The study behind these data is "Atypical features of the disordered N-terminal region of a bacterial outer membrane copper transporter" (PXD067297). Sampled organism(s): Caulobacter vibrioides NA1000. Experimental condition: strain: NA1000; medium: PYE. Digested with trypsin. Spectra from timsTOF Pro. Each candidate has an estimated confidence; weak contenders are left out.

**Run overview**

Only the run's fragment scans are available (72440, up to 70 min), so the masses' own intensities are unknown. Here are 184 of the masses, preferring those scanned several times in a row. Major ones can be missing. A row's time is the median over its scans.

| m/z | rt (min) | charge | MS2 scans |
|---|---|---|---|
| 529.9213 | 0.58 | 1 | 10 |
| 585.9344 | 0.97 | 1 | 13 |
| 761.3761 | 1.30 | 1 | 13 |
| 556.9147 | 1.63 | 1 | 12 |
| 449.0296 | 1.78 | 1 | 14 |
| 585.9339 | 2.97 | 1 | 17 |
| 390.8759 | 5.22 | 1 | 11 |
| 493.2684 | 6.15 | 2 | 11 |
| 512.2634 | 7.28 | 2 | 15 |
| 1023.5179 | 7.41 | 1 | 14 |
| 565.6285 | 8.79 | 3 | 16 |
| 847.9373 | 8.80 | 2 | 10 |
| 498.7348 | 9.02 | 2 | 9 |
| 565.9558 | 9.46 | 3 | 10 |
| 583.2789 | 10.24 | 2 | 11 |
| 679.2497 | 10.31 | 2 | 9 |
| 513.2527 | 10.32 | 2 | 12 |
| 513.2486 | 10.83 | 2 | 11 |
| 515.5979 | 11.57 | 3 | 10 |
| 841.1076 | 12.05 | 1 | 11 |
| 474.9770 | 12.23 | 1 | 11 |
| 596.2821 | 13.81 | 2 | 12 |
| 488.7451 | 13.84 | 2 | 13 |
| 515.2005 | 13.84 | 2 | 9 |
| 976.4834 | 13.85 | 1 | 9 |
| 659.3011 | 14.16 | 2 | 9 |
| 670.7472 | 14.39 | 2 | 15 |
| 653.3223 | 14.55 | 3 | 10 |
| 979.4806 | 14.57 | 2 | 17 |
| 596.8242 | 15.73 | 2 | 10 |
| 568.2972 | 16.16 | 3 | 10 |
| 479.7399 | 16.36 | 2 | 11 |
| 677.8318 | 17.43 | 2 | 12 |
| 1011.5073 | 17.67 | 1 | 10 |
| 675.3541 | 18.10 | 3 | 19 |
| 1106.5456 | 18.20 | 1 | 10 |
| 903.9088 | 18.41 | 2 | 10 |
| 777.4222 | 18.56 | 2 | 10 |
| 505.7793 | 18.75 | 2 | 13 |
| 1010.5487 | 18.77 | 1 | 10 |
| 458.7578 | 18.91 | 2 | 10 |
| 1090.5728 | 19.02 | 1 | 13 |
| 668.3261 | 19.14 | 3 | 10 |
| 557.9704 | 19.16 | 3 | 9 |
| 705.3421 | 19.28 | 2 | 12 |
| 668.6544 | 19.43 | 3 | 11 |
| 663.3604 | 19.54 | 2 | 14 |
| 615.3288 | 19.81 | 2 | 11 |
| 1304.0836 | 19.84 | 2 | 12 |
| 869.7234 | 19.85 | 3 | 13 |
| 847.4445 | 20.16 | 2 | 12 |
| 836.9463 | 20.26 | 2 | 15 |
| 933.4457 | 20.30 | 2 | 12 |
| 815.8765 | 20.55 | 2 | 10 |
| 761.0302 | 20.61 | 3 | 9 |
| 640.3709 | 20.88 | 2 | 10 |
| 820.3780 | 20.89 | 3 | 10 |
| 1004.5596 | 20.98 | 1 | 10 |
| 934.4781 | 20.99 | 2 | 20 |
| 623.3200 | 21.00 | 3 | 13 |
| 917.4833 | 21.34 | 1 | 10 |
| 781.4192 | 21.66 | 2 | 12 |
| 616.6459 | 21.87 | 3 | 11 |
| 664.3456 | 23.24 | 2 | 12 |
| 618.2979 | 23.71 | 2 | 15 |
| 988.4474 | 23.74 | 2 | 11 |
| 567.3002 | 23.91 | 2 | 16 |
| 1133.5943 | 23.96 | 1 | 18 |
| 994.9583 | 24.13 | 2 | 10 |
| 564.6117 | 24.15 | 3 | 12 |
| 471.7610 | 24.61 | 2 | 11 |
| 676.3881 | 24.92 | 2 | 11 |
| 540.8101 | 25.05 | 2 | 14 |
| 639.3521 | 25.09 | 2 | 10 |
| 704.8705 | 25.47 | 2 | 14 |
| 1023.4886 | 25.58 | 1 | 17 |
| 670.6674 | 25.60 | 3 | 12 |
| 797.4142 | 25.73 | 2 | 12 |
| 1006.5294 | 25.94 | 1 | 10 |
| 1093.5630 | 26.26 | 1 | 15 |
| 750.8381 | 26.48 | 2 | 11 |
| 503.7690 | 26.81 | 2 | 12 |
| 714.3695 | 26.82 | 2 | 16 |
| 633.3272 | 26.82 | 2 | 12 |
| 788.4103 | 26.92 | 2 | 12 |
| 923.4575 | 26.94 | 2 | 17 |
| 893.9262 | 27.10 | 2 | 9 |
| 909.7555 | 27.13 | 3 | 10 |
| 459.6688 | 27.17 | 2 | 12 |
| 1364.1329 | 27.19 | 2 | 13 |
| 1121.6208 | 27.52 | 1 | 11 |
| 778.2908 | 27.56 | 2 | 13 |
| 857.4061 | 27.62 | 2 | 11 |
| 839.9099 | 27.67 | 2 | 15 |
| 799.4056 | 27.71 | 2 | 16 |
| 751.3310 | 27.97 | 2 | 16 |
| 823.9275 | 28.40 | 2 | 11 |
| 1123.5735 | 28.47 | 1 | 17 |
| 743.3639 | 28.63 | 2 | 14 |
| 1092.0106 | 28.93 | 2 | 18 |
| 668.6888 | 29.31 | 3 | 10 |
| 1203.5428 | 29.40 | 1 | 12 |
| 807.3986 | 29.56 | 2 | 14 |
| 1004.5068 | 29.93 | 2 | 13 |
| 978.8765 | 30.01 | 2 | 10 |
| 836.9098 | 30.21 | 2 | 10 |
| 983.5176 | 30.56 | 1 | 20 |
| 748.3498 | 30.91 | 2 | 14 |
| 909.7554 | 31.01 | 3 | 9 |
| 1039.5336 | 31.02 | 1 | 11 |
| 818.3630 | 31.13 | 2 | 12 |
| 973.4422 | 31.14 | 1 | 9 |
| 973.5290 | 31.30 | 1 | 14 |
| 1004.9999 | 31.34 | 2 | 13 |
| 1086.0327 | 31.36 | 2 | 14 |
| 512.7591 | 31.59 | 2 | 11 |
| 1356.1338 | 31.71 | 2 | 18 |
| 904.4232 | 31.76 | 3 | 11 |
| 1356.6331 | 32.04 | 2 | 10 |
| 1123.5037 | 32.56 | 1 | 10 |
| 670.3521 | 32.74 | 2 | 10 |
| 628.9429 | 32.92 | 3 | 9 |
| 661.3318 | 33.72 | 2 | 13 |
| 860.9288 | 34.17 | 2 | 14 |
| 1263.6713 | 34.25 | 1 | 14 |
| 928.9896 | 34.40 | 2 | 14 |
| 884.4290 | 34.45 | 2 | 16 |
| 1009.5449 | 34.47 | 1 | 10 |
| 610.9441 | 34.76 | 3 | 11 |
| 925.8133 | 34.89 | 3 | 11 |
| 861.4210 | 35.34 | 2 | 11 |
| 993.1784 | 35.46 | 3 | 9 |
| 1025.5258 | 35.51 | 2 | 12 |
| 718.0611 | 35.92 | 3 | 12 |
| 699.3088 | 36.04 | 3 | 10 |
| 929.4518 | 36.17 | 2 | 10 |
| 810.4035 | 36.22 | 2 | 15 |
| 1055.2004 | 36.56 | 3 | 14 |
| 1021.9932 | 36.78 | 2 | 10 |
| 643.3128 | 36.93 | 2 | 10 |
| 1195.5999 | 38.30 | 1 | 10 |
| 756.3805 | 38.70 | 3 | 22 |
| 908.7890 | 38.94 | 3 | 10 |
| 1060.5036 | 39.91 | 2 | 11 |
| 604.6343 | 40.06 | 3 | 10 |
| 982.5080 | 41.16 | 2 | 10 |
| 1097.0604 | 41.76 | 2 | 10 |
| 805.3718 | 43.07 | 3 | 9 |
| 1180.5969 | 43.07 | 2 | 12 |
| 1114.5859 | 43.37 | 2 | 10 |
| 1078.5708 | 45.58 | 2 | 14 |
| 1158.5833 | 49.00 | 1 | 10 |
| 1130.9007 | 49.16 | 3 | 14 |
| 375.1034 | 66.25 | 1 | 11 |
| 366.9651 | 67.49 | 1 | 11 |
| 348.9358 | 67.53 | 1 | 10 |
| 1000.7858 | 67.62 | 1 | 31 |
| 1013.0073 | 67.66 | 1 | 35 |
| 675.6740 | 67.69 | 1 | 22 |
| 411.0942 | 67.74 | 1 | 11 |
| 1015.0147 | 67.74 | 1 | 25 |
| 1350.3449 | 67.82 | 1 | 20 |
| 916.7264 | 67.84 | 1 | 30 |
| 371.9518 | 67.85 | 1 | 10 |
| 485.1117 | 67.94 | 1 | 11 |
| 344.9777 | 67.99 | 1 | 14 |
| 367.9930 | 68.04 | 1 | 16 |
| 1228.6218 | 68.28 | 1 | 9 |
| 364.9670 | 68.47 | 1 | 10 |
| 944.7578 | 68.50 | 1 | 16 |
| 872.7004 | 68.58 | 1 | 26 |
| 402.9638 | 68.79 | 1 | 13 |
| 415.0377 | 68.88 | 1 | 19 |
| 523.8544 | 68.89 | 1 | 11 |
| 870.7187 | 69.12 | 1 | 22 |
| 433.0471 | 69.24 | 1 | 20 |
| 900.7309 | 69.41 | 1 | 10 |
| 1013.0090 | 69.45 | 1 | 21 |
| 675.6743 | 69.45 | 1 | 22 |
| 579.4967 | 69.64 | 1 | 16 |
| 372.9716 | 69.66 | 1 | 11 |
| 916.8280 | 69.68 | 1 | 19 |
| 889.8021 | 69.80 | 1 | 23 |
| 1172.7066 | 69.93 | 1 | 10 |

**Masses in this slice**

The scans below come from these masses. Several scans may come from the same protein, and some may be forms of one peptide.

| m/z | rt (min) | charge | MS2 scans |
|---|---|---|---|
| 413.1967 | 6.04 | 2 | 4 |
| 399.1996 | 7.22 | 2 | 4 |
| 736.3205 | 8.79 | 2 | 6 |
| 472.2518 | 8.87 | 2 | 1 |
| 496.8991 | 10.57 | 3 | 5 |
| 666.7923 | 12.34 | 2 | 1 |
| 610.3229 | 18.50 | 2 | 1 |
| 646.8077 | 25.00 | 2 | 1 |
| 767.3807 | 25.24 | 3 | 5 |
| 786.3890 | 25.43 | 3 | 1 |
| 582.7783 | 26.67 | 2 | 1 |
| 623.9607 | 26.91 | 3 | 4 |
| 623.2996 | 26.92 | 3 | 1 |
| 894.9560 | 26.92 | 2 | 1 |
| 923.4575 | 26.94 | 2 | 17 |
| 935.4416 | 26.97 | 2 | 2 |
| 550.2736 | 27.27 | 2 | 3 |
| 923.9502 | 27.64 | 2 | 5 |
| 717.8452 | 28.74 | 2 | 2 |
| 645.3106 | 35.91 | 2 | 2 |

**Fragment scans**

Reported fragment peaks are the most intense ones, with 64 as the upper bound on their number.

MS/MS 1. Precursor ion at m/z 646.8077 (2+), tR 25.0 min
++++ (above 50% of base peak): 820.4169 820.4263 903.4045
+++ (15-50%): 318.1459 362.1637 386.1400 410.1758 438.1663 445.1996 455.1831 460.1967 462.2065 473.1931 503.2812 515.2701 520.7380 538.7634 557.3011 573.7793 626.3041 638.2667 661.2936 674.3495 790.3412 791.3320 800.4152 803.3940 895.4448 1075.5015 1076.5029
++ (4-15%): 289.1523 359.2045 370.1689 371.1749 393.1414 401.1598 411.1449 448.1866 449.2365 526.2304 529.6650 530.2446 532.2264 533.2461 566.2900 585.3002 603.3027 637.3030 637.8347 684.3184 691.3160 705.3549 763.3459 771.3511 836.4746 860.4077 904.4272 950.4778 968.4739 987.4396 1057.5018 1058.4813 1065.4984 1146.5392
Potential peptides:
* GSAQEPGYLTAAQ [0.99]
From: TonB-dependent receptor (CCNA_01859, A0A0H3C8C8)
Ion assignments: [(289.1523, "y3 +AAQ"), (503.2812, "y5 +LT"), (820.4169, "y8 +PGY"), (473.1931, "b5"), (790.3412, "b8 +PGY"), (903.4045, "b9 +L"), (1075.5015, "b11 +TA"), (1146.5392, "b12 +A"), (705.3549, "y7-H2O"), (803.3940, "y8-NH3"), (455.1831, "b5-H2O"), (987.4396, "b10-NH3"), (1057.5018, "b11-H2O"), (1058.4813, "b11-NH3"), (445.1996, "a5"), (318.1459, "int. PGY"), (449.2365, "int. YLTA"), (1076.5029, "b11+i")]

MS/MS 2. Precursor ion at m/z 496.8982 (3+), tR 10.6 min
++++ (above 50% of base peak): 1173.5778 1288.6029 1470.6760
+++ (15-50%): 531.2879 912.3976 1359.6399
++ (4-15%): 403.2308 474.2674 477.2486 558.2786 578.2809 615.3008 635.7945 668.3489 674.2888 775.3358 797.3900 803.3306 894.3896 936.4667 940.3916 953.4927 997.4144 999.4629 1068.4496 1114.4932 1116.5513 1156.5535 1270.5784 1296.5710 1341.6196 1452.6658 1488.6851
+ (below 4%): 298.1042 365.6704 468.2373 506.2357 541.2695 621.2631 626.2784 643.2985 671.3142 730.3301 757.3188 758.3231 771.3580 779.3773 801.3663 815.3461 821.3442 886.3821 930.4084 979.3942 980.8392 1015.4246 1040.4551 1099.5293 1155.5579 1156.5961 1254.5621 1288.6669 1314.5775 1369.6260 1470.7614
Potential peptides:
* EADGYREHGALDR [0.99]
From: TonB-dependent receptor (CCNA_01859, A0A0H3C8C8)
Ion assignments: [(403.2308, "y3 +LDR"), (474.2674, "y4 +A"), (531.2879, "y5 +G"), (668.3489, "y6 +H"), (797.3900, "y7 +E"), (953.4927, "y8 +R"), (477.2486, "y8^2"), (1116.5513, "y9 +Y"), (1173.5778, "y10 +G"), (1288.6029, "y11 +D"), (1359.6399, "y12 +A"), (821.3442, "b7"), (1015.4246, "b9 +HG"), (1314.5775, "b12 +ALD"), (779.3773, "y7-H2O"), (936.4667, "y8-NH3"), (1099.5293, "y9-NH3"), (1155.5579, "y10-H2O"), (1156.5535, "y10-NH3"), (578.2809, "y10-H2O^2"), (635.7945, "y11-H2O^2"), (1341.6196, "y12-H2O"), (671.3142, "y12-H2O^2"), (298.1042, "b3-H2O"), (674.2888, "b6-H2O"), (803.3306, "b7-H2O"), (940.3916, "b8-H2O"), (997.4144, "b9-H2O"), (1068.4496, "b10-H2O"), (1296.5710, "b12-H2O"), (1488.6851, "p"), (506.2357, "int. GYRE")]

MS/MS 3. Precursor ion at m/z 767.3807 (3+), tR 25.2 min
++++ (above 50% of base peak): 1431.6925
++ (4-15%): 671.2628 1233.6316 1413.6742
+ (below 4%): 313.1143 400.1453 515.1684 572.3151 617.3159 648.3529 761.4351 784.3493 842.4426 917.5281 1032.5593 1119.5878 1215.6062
Potential peptides:
* YYKGSAQEPGYLTAAQAASAPR [0.60]
From: TonB-dependent receptor (CCNA_01859, A0A0H3C8C8), if the peptide is right
Ion assignments: [(572.3151, "y6"), (842.4426, "y9 +AAQ")]

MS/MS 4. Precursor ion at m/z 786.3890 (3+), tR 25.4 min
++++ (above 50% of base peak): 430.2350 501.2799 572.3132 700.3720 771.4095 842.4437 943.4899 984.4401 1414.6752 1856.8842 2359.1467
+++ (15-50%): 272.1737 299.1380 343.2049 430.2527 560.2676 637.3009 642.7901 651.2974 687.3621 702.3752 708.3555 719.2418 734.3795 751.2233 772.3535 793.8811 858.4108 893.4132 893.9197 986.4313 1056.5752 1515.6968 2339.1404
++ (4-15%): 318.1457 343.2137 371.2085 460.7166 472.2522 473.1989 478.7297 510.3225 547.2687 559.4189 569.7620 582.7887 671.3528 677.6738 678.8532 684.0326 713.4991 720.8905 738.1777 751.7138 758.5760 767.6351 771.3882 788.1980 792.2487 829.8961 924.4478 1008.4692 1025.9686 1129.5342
Potential peptides:
* YYK[Carbamidomethyl]GSAQEPGYLTAAQAASAPR [0.65]
From: TonB-dependent receptor (CCNA_01859, A0A0H3C8C8), if the peptide is right
Ion assignments: [(272.1737, "y2 +PR"), (343.2049, "y3 +A"), (430.2350, "y4 +S"), (501.2799, "y5 +A"), (572.3132, "y6 +A"), (700.3720, "y7 +Q"), (771.4095, "y8 +A"), (842.4437, "y9 +A"), (943.4899, "y10 +T"), (472.2522, "y10^2"), (1056.5752, "y11 +L"), (687.3621, "y14^2 +PGY"), (677.6738, "y20^3"), (984.4401, "b8"), (569.7620, "b10^2 +PG"), (651.2974, "b11^2 +Y"), (1414.6752, "b12 +L"), (1515.6968, "b13 +T"), (793.8811, "b14^2 +A"), (893.4132, "b16^2 +AQ"), (1856.8842, "b17 +A"), (678.8532, "y14-NH3^2"), (642.7901, "b11-NH3^2"), (299.1380, "a2"), (318.1457, "int. PGY"), (893.9197, "b16^2+i")]

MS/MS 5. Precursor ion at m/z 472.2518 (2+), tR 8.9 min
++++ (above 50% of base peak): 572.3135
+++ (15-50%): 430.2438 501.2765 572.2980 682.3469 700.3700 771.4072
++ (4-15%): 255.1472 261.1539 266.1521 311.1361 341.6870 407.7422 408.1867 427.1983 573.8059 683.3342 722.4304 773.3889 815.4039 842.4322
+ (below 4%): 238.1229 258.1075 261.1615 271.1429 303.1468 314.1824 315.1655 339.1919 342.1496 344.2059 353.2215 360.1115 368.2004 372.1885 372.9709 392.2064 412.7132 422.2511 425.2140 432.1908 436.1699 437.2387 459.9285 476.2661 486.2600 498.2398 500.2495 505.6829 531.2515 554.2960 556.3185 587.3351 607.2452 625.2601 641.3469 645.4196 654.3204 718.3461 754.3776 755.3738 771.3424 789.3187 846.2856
Potential peptides:
* TAAQAASAPR [0.99]
From: TonB-dependent receptor (CCNA_01859, A0A0H3C8C8)
Ion assignments: [(430.2438, "y4"), (501.2765, "y5 +A"), (572.3135, "y6 +A"), (700.3700, "y7 +Q"), (771.4072, "y8 +A"), (842.4322, "y9 +A"), (372.1885, "b4"), (255.1472, "y2-NH3"), (554.2960, "y6-H2O"), (683.3342, "y7-NH3"), (341.6870, "y7-H2O^2"), (754.3776, "y8-NH3"), (425.2140, "b5-H2O"), (654.3204, "b8-H2O")]

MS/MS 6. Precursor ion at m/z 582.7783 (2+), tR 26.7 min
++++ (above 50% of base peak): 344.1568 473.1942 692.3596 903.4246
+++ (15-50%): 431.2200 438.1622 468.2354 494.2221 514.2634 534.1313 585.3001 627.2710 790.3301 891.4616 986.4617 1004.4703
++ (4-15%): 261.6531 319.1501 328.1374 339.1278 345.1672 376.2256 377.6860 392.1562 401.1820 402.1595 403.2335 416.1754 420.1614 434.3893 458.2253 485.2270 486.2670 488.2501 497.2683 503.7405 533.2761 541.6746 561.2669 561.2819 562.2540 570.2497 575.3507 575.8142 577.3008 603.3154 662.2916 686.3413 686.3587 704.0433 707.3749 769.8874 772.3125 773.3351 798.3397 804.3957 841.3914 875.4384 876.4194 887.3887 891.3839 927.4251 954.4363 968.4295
Compared with scan 1, this peptide measures about 128.06 Da lighter. Recurring here: that scan's b5, b8 and b9. Shifted by that mass: that scan's y8 to 692.3596 (y7 here).
Potential peptides:
* GSAQEPGYLTAA [0.99]
From: TonB-dependent receptor (CCNA_01859, A0A0H3C8C8)
Ion assignments: [(692.3596, "y7"), (344.1568, "b4"), (473.1942, "b5 +E"), (570.2497, "b6 +P"), (627.2710, "b7 +G"), (790.3301, "b8 +Y"), (903.4246, "b9 +L"), (1004.4703, "b10 +T"), (577.3008, "y6-H2O"), (772.3125, "b8-H2O"), (986.4617, "b10-H2O"), (416.1754, "int. SAQE"), (603.3154, "int. PGYLTA")]

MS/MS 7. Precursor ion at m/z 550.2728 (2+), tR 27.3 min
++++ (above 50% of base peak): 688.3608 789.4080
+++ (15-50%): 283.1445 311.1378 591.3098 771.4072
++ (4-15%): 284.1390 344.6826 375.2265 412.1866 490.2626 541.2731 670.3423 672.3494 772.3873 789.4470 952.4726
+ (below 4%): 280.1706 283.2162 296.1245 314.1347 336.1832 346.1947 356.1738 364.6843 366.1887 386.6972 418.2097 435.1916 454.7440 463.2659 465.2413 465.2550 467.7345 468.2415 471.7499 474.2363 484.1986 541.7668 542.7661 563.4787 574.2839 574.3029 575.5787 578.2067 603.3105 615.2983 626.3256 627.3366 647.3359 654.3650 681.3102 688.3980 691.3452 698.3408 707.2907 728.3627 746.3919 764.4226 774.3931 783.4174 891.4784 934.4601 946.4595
Potential peptides:
* FYTPTDSLR [0.99]
From: TonB-dependent receptor (CCNA_01859, A0A0H3C8C8)
Ion assignments: [(490.2626, "y4"), (591.3098, "y5 +T"), (688.3608, "y6 +P"), (344.6826, "y6^2"), (789.4080, "y7 +T"), (952.4726, "y8 +Y"), (311.1378, "b2 +FY"), (412.1866, "b3 +T"), (574.2839, "y5-NH3"), (772.3873, "y7-NH3"), (386.6972, "y7-NH3^2"), (934.4601, "y8-H2O"), (467.7345, "y8-H2O^2"), (283.1445, "a2"), (541.2731, "p-H2O^2"), (541.7668, "p-NH3^2"), (296.1245, "int. PTD-H2O"), (314.1347, "int. PTD")]

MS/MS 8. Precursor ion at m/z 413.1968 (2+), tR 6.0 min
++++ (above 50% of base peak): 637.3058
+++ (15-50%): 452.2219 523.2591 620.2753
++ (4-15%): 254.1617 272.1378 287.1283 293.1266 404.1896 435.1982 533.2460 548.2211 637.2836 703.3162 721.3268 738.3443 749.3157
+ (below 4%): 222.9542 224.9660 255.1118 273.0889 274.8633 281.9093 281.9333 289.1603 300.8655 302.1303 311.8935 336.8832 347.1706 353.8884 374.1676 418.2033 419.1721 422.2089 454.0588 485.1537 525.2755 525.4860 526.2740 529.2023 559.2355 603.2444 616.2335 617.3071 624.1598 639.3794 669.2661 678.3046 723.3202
Potential peptides:
* STNAYNR [0.99]
From: TonB-dependent receptor (CCNA_01859, A0A0H3C8C8)
Ion assignments: [(289.1603, "y2 +NR"), (452.2219, "y3 +Y"), (523.2591, "y4 +A"), (637.3058, "y5 +N"), (738.3443, "y6 +T"), (374.1676, "b4"), (272.1378, "y2-NH3"), (435.1982, "y3-NH3"), (620.2753, "y5-NH3"), (721.3268, "y6-NH3"), (404.1896, "p-H2O^2")]

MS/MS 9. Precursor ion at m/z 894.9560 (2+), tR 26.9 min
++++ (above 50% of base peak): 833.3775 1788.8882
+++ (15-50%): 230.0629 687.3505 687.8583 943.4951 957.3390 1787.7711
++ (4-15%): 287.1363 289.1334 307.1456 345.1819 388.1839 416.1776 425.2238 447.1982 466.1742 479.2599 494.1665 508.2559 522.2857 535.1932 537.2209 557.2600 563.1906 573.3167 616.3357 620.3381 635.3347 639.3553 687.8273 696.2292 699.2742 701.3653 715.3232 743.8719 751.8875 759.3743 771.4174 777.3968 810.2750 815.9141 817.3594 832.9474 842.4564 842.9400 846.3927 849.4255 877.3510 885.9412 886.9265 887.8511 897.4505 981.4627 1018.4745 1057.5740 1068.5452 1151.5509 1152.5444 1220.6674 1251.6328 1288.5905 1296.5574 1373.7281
Potential peptides:
* SAQEPGYLTAAQAASAPR [0.50]
From: TonB-dependent receptor (CCNA_01859, A0A0H3C8C8), if the peptide is right
Ion assignments: [(771.4174, "y8"), (842.4564, "y9 +A"), (943.4951, "y10 +T"), (1373.7281, "y14"), (687.3505, "y14^2"), (751.8875, "y15^2 +E"), (815.9141, "y16^2 +Q"), (287.1363, "b3 +SAQ"), (416.1776, "b4 +E"), (846.3927, "b8"), (1018.4745, "b10 +TA"), (388.1839, "a4"), (885.9412, "p-H2O^2"), (1788.8882, "p")]

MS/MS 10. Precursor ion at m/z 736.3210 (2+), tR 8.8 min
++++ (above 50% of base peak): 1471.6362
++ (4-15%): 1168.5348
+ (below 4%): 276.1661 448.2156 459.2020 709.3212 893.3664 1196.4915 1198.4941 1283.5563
Potential peptides:
* STN[Deamidated]AYNRTDGDTR [0.85]
From: TonB-dependent receptor (CCNA_01859, A0A0H3C8C8)
Ion assignments: [(276.1661, "y2 +TR"), (448.2156, "y4 +GD"), (1168.5348, "y10"), (1283.5563, "y11 +N[Deamidated]"), (1196.4915, "b11"), (459.2020, "y8-NH3^2"), (1471.6362, "p")]

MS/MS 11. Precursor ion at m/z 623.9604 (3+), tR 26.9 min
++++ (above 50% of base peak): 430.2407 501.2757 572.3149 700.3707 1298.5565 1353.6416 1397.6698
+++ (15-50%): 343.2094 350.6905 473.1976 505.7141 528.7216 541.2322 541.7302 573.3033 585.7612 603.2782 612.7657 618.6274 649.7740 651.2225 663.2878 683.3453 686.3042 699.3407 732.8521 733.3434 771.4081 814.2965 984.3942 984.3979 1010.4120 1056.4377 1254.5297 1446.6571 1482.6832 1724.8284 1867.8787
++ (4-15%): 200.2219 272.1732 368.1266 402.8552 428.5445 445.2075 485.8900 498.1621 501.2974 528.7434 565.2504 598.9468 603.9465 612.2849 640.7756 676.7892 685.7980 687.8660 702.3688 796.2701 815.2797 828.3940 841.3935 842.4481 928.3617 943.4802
Potential peptides: no reliable match

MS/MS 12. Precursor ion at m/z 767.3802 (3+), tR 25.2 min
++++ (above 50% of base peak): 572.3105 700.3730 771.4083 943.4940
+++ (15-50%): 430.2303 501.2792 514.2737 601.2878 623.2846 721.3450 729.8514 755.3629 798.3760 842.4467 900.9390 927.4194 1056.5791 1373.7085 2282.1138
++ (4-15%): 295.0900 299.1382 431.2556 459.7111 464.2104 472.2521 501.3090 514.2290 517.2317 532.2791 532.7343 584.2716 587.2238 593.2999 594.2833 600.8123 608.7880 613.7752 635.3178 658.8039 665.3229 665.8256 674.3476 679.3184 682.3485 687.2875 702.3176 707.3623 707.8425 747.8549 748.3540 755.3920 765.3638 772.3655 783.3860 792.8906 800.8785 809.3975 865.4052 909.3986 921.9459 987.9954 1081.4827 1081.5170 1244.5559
Relative to scan 5, this peptide measures about 1356.63 Da heavier. Shared peaks include scan 5's y5, y6, y7, y8 and y9.
Potential peptides:
* YYKGSAQEPGYLTAAQAASAPR [0.90]
From: TonB-dependent receptor (CCNA_01859, A0A0H3C8C8)
Ion assignments: [(501.2792, "y5"), (572.3105, "y6 +A"), (700.3730, "y7 +Q"), (771.4083, "y8 +A"), (842.4467, "y9 +A"), (943.4940, "y10 +T"), (472.2521, "y10^2"), (1056.5791, "y11 +L"), (1373.7085, "y14 +PGY"), (798.3760, "b7"), (927.4194, "b8 +E"), (464.2104, "b8^2"), (1081.4827, "b10 +PG"), (1244.5559, "b11 +Y"), (679.3184, "b12^2 +L"), (729.8514, "b13^2 +T"), (765.3638, "b14^2 +A"), (800.8785, "b15^2 +A"), (909.3986, "b8-H2O"), (532.7343, "b10-NH3^2"), (613.7752, "b11-H2O^2"), (721.3450, "b13-NH3^2"), (299.1382, "a2"), (532.2791, "int. PGYLT")]

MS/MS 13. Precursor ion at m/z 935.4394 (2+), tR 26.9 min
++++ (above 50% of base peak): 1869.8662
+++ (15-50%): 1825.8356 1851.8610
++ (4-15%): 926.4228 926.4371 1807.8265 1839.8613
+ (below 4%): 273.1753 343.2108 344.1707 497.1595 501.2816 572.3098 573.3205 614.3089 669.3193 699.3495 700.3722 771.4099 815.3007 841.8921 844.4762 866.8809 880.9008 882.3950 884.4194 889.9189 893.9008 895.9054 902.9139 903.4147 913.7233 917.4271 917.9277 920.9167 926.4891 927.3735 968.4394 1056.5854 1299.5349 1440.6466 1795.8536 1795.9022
Potential peptides:
* GSAQEPGYLTAAQAASAPR and an aluminium ion in place of three protons (+23.958 Da), position not fixed by the fragments [0.40]
From: TonB-dependent receptor (CCNA_01859, A0A0H3C8C8), if the peptide is right
Ion assignments: [(343.2108, "y3 +APR"), (501.2816, "y5 +AS"), (572.3098, "y6 +A"), (700.3722, "y7 +Q"), (771.4099, "y8 +A"), (1056.5854, "y11 +LTA"), (497.1595, "b5"), (927.3735, "b9"), (1440.6466, "b15"), (1795.8536, "y18-NH3"), (926.4371, "p-H2O^2"), (1869.8662, "p")]

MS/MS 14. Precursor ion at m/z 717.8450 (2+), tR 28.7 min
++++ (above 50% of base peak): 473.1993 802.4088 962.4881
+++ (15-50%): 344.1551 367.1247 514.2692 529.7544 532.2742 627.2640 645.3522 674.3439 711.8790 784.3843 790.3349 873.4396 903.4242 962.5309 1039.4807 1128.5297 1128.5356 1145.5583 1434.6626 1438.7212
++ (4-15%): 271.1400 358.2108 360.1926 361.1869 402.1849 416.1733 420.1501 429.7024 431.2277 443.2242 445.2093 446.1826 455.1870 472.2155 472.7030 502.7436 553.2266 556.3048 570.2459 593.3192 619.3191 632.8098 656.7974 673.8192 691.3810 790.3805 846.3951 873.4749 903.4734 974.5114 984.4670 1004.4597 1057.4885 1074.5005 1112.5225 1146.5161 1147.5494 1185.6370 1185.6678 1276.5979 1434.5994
Relative to scan 1, the neutral mass is about 142.07 Da heavier. Shared peaks include that scan's b5, b8 and b9. Shifted by that mass: scan 1's y3 to 431.2277 (y5 here), y5 to 645.3522 (y7 here), y8 to 962.4881 (y10 here).
Potential peptides:
* GSAQEPGYLTAAQAA [0.99]
From: TonB-dependent receptor (CCNA_01859, A0A0H3C8C8)
Ion assignments: [(360.1926, "y4"), (431.2277, "y5 +A"), (532.2742, "y6 +T"), (645.3522, "y7 +L"), (962.4881, "y10 +PGY"), (344.1551, "b4"), (473.1993, "b5 +E"), (570.2459, "b6 +P"), (627.2640, "b7 +G"), (790.3349, "b8 +Y"), (903.4242, "b9 +L"), (1004.4597, "b10 +T"), (271.1400, "y3-H2O"), (514.2692, "y6-H2O"), (1074.5005, "y11-NH3"), (455.1870, "b5-H2O"), (553.2266, "b6-NH3"), (1057.4885, "b11-H2O"), (1128.5297, "b12-H2O"), (416.1733, "int. SAQE")]

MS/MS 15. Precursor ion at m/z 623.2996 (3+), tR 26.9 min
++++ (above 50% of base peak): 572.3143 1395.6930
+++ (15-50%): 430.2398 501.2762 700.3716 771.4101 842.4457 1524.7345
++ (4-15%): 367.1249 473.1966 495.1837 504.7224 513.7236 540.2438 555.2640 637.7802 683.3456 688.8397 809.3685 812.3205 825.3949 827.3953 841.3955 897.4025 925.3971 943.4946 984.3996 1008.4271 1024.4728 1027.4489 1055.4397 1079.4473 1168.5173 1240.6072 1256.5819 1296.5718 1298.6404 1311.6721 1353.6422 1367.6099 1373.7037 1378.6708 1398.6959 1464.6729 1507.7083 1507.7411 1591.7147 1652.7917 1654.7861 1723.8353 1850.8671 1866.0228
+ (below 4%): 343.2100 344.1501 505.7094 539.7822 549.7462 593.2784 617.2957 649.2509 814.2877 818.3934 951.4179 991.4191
Against scan 12, the neutral mass is about 432.24 Da lighter. Recurring here: scan 12's y5, y6, y7, y8, y9, y10 and y14. Moved by the same mass: that scan's b8 to 495.1837 (b5 here), b10 to 649.2509 (b7 here), b11 to 812.3205 (b8 here).
Potential peptides:
* GSAQEPGYLTAAQAASAPR plus a sodium ion in place of a proton (+21.982 Da), site not determined [0.90]
From: TonB-dependent receptor (CCNA_01859, A0A0H3C8C8)
Ion assignments: [(343.2100, "y3 +APR"), (430.2398, "y4 +S"), (501.2762, "y5 +A"), (572.3143, "y6 +A"), (700.3716, "y7 +Q"), (771.4101, "y8 +A"), (842.4457, "y9 +A"), (943.4946, "y10 +T"), (1373.7037, "y14"), (1524.7345, "y15 +E[Cation:Na]"), (1652.7917, "y16 +Q"), (1723.8353, "y17 +A"), (344.1501, "b4"), (495.1837, "b5 +E[Cation:Na]"), (649.2509, "b7 +PG"), (812.3205, "b8 +Y"), (925.3971, "b9 +L"), (1168.5173, "b12 +TAA"), (1296.5718, "b13 +Q"), (1367.6099, "b14 +A"), (683.3456, "y7-NH3"), (818.3934, "y16-NH3^2"), (1008.4271, "b10-H2O"), (897.4025, "a9"), (617.2957, "p-H2O^3")]

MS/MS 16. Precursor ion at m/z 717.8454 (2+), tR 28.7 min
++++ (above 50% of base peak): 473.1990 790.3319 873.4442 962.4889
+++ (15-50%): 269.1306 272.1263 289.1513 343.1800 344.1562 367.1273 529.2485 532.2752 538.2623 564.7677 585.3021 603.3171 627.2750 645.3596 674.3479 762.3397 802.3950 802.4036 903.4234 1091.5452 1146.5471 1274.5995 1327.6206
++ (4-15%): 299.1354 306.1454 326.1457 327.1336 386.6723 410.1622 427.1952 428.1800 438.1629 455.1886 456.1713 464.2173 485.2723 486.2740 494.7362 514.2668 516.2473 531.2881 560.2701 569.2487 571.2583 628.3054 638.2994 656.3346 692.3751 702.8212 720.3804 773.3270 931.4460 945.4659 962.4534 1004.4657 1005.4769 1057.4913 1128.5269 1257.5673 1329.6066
The same precursor as scan 14 and at about the same time. Recurring here: that scan's b5, b7, b8, b9, b10, y6, y7 and y10.
Potential peptides:
* GSAQEPGYLTAAQAA [0.99]
From: TonB-dependent receptor (CCNA_01859, A0A0H3C8C8)
Ion assignments: [(289.1513, "y3 +QAA"), (532.2752, "y6 +TAA"), (645.3596, "y7 +L"), (962.4889, "y10 +PGY"), (1091.5452, "y11 +E"), (344.1562, "b4"), (473.1990, "b5 +E"), (627.2750, "b7 +PG"), (790.3319, "b8 +Y"), (903.4234, "b9 +L"), (1004.4657, "b10 +T"), (1146.5471, "b12 +AA"), (1274.5995, "b13 +Q"), (272.1263, "y3-NH3"), (514.2668, "y6-H2O"), (945.4659, "y10-NH3"), (326.1457, "b4-H2O"), (327.1336, "b4-NH3"), (455.1886, "b5-H2O"), (456.1713, "b5-NH3"), (1057.4913, "b11-H2O"), (1128.5269, "b12-H2O"), (1257.5673, "b13-NH3"), (1327.6206, "b14-H2O"), (762.3397, "a8"), (603.3171, "int. PGYLTA"), (1005.4769, "b10+i")]

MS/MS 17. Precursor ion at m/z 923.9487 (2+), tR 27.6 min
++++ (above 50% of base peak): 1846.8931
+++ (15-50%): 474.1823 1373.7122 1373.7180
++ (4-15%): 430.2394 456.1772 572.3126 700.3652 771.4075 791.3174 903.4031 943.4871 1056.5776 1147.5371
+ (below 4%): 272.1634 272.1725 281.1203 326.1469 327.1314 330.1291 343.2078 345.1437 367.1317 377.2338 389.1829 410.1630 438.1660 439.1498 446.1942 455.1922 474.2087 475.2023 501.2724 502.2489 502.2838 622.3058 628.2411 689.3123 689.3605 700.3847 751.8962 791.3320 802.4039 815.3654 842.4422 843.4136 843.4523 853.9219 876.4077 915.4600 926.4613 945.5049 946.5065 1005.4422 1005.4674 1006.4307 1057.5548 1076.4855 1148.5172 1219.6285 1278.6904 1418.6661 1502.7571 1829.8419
Against scan 15, the neutral mass is about 20.99 Da lighter. Shared peaks include that scan's y4, y5, y6, y7, y8, y9, y10 and y14. Shifted by that mass: scan 15's b5 to 474.1823, b8 to 791.3174, b12 to 1147.5371.
Potential peptides:
* GSAQ[Deamidated]EPGYLTAAQAASAPR [0.90]
From: TonB-dependent receptor (CCNA_01859, A0A0H3C8C8)
Ion assignments: [(272.1725, "y2 +PR"), (343.2078, "y3 +A"), (430.2394, "y4 +S"), (501.2724, "y5 +A"), (572.3126, "y6 +A"), (700.3652, "y7 +Q"), (771.4075, "y8 +A"), (842.4422, "y9 +A"), (943.4871, "y10 +T"), (1056.5776, "y11 +L"), (1219.6285, "y12 +Y"), (1373.7180, "y14 +PG"), (1502.7571, "y15 +E"), (751.8962, "y15^2"), (345.1437, "b4"), (474.1823, "b5 +E"), (791.3174, "b8 +PGY"), (1005.4422, "b10 +LT"), (1076.4855, "b11 +A"), (1147.5371, "b12 +A"), (926.4613, "y10-NH3"), (843.4136, "y17-NH3^2"), (327.1314, "b4-H2O"), (456.1772, "b5-H2O"), (1846.8931, "p"), (330.1291, "int. AQ[Deamidated]E"), (843.4523, "y9+i")]

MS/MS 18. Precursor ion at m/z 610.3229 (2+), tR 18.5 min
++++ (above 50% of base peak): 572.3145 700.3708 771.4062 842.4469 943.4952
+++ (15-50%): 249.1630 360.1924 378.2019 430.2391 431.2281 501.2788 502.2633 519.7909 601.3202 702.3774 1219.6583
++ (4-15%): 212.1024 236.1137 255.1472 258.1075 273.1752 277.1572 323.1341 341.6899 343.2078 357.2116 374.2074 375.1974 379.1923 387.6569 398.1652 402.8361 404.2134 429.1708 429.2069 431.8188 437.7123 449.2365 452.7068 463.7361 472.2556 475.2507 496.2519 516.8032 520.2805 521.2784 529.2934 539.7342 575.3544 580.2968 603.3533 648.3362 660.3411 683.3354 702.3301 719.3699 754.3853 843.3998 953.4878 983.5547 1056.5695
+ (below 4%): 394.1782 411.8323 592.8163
Against scan 5, this peptide measures about 276.14 Da heavier. Shared peaks include that scan's y4, y5, y6, y7, y8 and y9. Shifted by that mass: scan 5's b4 to 648.3362 (b6 here).
Potential peptides:
* YLTAAQAASAPR [0.99]
From: TonB-dependent receptor (CCNA_01859, A0A0H3C8C8)
Ion assignments: [(343.2078, "y3 +APR"), (430.2391, "y4 +S"), (501.2788, "y5 +A"), (572.3145, "y6 +A"), (700.3708, "y7 +Q"), (771.4062, "y8 +A"), (842.4469, "y9 +A"), (943.4952, "y10 +T"), (472.2556, "y10^2"), (1056.5695, "y11 +L"), (277.1572, "b2 +YL"), (378.2019, "b3 +T"), (449.2365, "b4 +A"), (520.2805, "b5 +A"), (648.3362, "b6 +Q"), (719.3699, "b7 +A"), (255.1472, "y2-NH3"), (683.3354, "y7-NH3"), (341.6899, "y7-H2O^2"), (754.3853, "y8-NH3"), (463.7361, "y10-NH3^2"), (519.7909, "y11-H2O^2"), (360.1924, "b3-H2O"), (431.2281, "b4-H2O"), (502.2633, "b5-H2O"), (249.1630, "a2"), (601.3202, "p-H2O^2"), (357.2116, "int. LTAA")]

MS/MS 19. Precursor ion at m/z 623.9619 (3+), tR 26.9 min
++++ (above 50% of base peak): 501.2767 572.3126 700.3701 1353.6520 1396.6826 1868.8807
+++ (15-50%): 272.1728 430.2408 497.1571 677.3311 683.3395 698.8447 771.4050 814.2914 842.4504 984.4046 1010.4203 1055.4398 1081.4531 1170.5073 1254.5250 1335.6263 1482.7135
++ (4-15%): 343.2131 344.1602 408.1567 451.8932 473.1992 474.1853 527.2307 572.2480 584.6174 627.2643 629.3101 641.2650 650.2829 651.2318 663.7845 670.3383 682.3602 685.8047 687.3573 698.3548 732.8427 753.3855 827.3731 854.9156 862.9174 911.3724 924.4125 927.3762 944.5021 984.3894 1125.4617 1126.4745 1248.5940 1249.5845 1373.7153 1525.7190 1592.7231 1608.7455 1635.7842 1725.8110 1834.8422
Relative to scan 15, the neutral mass is about 1.99 Da heavier. Recurring here: that scan's y3, y4, y5, y6, y7, y8, y9 and y14. Moved by the same mass: scan 15's b7 to 651.2318, b8 to 814.2914, b9 to 927.3762, b12 to 1170.5073, y17 to 1725.8110.
Potential peptides:
* GSAQEPGYLTAAQAASAPR with an aluminium ion in place of three protons (+23.958 Da); the site is not settled [0.90]
From: TonB-dependent receptor (CCNA_01859, A0A0H3C8C8)
Ion assignments: [(272.1728, "y2 +PR"), (343.2131, "y3 +A"), (430.2408, "y4 +S"), (501.2767, "y5 +A"), (572.3126, "y6 +A"), (700.3701, "y7 +Q"), (771.4050, "y8 +A"), (842.4504, "y9 +A"), (1373.7153, "y14"), (687.3573, "y14^2"), (1725.8110, "y17 +AQE[Cation:Al]"), (344.1602, "b4"), (497.1571, "b5 +E[Cation:Al]"), (651.2318, "b7 +PG"), (814.2914, "b8 +Y"), (927.3762, "b9 +L"), (1170.5073, "b12 +TAA"), (682.3602, "y7-H2O"), (683.3395, "y7-NH3"), (753.3855, "y8-H2O"), (1010.4203, "b10-H2O"), (1081.4531, "b11-H2O")]

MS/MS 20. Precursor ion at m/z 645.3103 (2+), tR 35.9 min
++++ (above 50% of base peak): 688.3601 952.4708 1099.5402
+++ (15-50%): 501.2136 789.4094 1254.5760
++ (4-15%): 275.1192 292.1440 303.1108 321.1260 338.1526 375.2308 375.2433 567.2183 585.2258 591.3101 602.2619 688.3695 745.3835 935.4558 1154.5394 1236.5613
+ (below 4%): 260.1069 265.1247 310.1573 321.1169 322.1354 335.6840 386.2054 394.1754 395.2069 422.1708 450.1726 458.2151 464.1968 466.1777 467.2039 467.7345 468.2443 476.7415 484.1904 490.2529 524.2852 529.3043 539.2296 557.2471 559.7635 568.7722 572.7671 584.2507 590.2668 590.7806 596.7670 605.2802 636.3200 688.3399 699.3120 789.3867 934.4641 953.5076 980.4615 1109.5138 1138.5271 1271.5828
Relative to scan 7, this peptide measures about 190.08 Da heavier. Shared peaks include that scan's y5, y6, y7 and y8. Moved by the same mass: scan 7's b2 to 501.2136 (b3 here), b3 to 602.2619 (b4 here).
Potential peptides:
* W[Trp->Kynurenin]FYTPTDSLR [0.90]
From: TonB-dependent receptor (CCNA_01859, A0A0H3C8C8)
Ion assignments: [(375.2308, "y3 +SLR"), (591.3101, "y5 +TD"), (688.3601, "y6 +P"), (789.4094, "y7 +T"), (395.2069, "y7^2"), (952.4708, "y8 +Y"), (476.7415, "y8^2"), (1099.5402, "y9 +F"), (338.1526, "b2 +W[Trp->Kynurenin]F"), (501.2136, "b3 +Y"), (602.2619, "b4 +T"), (699.3120, "b5 +P"), (335.6840, "y6-H2O^2"), (386.2054, "y7-H2O^2"), (934.4641, "y8-H2O"), (935.4558, "y8-NH3"), (467.7345, "y8-H2O^2"), (584.2507, "b4-H2O"), (310.1573, "a2")]

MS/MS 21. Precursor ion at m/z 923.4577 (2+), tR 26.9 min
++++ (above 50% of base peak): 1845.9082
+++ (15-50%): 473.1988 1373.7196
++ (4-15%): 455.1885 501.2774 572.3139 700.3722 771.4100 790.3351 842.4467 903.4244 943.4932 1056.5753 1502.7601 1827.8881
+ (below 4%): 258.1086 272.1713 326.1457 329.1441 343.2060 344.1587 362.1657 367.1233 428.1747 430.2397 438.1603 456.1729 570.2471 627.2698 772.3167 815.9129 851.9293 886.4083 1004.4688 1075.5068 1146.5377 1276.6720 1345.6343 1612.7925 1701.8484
Relative to scan 17, the neutral mass is about 0.98 Da lighter. Recurring here: scan 17's y6, y7, y8, y9, y10, y11, y14 and y15. Shifted by that mass: that scan's b4 to 344.1587, b5 to 473.1988, b8 to 790.3351, b10 to 1004.4688, b11 to 1075.5068.
Potential peptides:
* GSAQEPGYLTAAQAASAPR [0.99]
From: TonB-dependent receptor (CCNA_01859, A0A0H3C8C8)
Ion assignments: [(272.1713, "y2 +PR"), (343.2060, "y3 +A"), (430.2397, "y4 +S"), (501.2774, "y5 +A"), (572.3139, "y6 +A"), (700.3722, "y7 +Q"), (771.4100, "y8 +A"), (842.4467, "y9 +A"), (943.4932, "y10 +T"), (1056.5753, "y11 +L"), (1276.6720, "y13 +GY"), (1373.7196, "y14 +P"), (1502.7601, "y15 +E"), (815.9129, "y16^2 +Q"), (1701.8484, "y17 +A"), (344.1587, "b4"), (473.1988, "b5 +E"), (570.2471, "b6 +P"), (627.2698, "b7 +G"), (790.3351, "b8 +Y"), (903.4244, "b9 +L"), (1004.4688, "b10 +T"), (1075.5068, "b11 +A"), (1146.5377, "b12 +A"), (1345.6343, "b14 +QA"), (1612.7925, "y16-H2O"), (326.1457, "b4-H2O"), (455.1885, "b5-H2O"), (456.1729, "b5-NH3"), (772.3167, "b8-H2O"), (1845.9082, "p"), (258.1086, "int. QE"), (329.1441, "int. AQE")]

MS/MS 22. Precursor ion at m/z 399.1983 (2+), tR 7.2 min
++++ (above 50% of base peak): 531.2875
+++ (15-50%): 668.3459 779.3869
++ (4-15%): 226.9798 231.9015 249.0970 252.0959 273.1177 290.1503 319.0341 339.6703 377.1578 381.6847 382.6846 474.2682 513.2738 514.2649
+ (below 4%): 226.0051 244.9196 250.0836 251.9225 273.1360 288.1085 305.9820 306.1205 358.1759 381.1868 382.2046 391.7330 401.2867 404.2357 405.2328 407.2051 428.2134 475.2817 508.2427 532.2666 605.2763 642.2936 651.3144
Against scan 2, the neutral mass is about 691.29 Da lighter. The peaks in common include that scan's y4, y5 and y6.
Potential peptides:
* EHGALDR [0.99]
From: TonB-dependent receptor (CCNA_01859, A0A0H3C8C8)
Ion assignments: [(290.1503, "y2 +DR"), (474.2682, "y4 +AL"), (531.2875, "y5 +G"), (668.3459, "y6 +H"), (508.2427, "b5"), (273.1177, "y2-NH3"), (513.2738, "y5-H2O"), (514.2649, "y5-NH3"), (651.3144, "y6-NH3"), (249.0970, "b2-H2O"), (306.1205, "b3-H2O"), (377.1578, "b4-H2O"), (605.2763, "b6-H2O")]

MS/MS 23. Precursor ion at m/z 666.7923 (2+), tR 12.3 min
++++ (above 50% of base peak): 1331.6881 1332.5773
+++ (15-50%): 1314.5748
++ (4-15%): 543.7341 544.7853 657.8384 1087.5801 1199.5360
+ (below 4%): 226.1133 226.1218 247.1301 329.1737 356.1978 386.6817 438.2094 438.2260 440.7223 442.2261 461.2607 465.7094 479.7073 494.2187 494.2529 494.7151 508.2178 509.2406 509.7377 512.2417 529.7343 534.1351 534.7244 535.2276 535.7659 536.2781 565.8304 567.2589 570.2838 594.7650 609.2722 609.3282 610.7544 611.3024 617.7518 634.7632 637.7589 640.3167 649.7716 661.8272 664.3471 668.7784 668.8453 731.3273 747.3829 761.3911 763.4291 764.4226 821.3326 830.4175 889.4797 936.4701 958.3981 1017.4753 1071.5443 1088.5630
Against scan 2, this peptide measures about 156.10 Da lighter. Recurring here: scan 2's b7. Moved by the same mass: that scan's y3 to 247.1301 (y2 here), y6 to 512.2417 (y5 here), y10 to 1017.4753 (y9 here).
Potential peptides:
* EADGYREHGALD [0.60]
From: TonB-dependent receptor (CCNA_01859, A0A0H3C8C8), if the peptide is right
Ion assignments: [(247.1301, "y2 +LD"), (512.2417, "y5 +HGA"), (1017.4753, "y9"), (509.2406, "y9^2"), (821.3326, "b7"), (958.3981, "b8 +H"), (479.7073, "b8^2"), (508.2178, "b9^2 +G"), (543.7341, "b10^2 +A"), (1199.5360, "b11 +L"), (534.7244, "b10-H2O^2"), (535.2276, "b10-NH3^2"), (1332.5773, "p")]

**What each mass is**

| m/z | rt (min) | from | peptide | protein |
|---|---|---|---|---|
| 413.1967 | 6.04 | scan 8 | STNAYNR | TonB-dependent receptor (A0A0H3C8C8) |
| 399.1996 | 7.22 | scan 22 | EHGALDR | TonB-dependent receptor (A0A0H3C8C8) |
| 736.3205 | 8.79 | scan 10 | STN[Deamidated]AYNRTDGDTR | TonB-dependent receptor (A0A0H3C8C8) |
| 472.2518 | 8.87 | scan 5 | TAAQAASAPR | TonB-dependent receptor (A0A0H3C8C8) |
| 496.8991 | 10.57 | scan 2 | EADGYREHGALDR | TonB-dependent receptor (A0A0H3C8C8) |
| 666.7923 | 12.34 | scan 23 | EADGYREHGALD (uncertain) | TonB-dependent receptor (A0A0H3C8C8), if the peptide is right |
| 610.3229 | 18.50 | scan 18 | YLTAAQAASAPR | TonB-dependent receptor (A0A0H3C8C8) |
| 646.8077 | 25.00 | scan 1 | GSAQEPGYLTAAQ | TonB-dependent receptor (A0A0H3C8C8) |
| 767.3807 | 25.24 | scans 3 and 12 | YYKGSAQEPGYLTAAQAASAPR | TonB-dependent receptor (A0A0H3C8C8) |
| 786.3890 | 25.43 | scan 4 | YYK[Carbamidomethyl]GSAQEPGYLTAAQAASAPR (uncertain) | TonB-dependent receptor (A0A0H3C8C8), if the peptide is right |
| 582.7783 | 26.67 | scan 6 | GSAQEPGYLTAA | TonB-dependent receptor (A0A0H3C8C8) |
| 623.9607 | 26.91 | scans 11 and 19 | GSAQEPGYLTAAQAASAPR plus an aluminium ion in place of three protons (+23.958 Da), site not determined | TonB-dependent receptor (A0A0H3C8C8) |
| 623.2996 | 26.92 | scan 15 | GSAQEPGYLTAAQAASAPR plus a sodium ion in place of a proton (+21.982 Da), site not determined | TonB-dependent receptor (A0A0H3C8C8) |
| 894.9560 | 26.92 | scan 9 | SAQEPGYLTAAQAASAPR (uncertain) | TonB-dependent receptor (A0A0H3C8C8), if the peptide is right |
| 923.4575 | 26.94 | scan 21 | GSAQEPGYLTAAQAASAPR | TonB-dependent receptor (A0A0H3C8C8) |
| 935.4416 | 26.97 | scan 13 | GSAQEPGYLTAAQAASAPR plus an aluminium ion in place of three protons (+23.958 Da), site not determined (only a guess) | TonB-dependent receptor (A0A0H3C8C8), if the peptide is right |
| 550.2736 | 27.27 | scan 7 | FYTPTDSLR | TonB-dependent receptor (A0A0H3C8C8) |
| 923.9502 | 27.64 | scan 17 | GSAQ[Deamidated]EPGYLTAAQAASAPR | TonB-dependent receptor (A0A0H3C8C8) |
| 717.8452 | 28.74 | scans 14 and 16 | GSAQEPGYLTAAQAA | TonB-dependent receptor (A0A0H3C8C8) |
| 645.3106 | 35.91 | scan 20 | W[Trp->Kynurenin]FYTPTDSLR | TonB-dependent receptor (A0A0H3C8C8) |

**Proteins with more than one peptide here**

- Scans 1, 2, 5, 6, 7, 8, 10, 12, 14, 15, 16, 17, 18, 19, 20, 21 and 22: 13 peptides of TonB-dependent receptor (CCNA_01859, A0A0H3C8C8). These scans cover residues 210-222, 229-238 and 245-279 of its 677 residues. Scans 3, 4, 9, 13 and 23 may belong here too.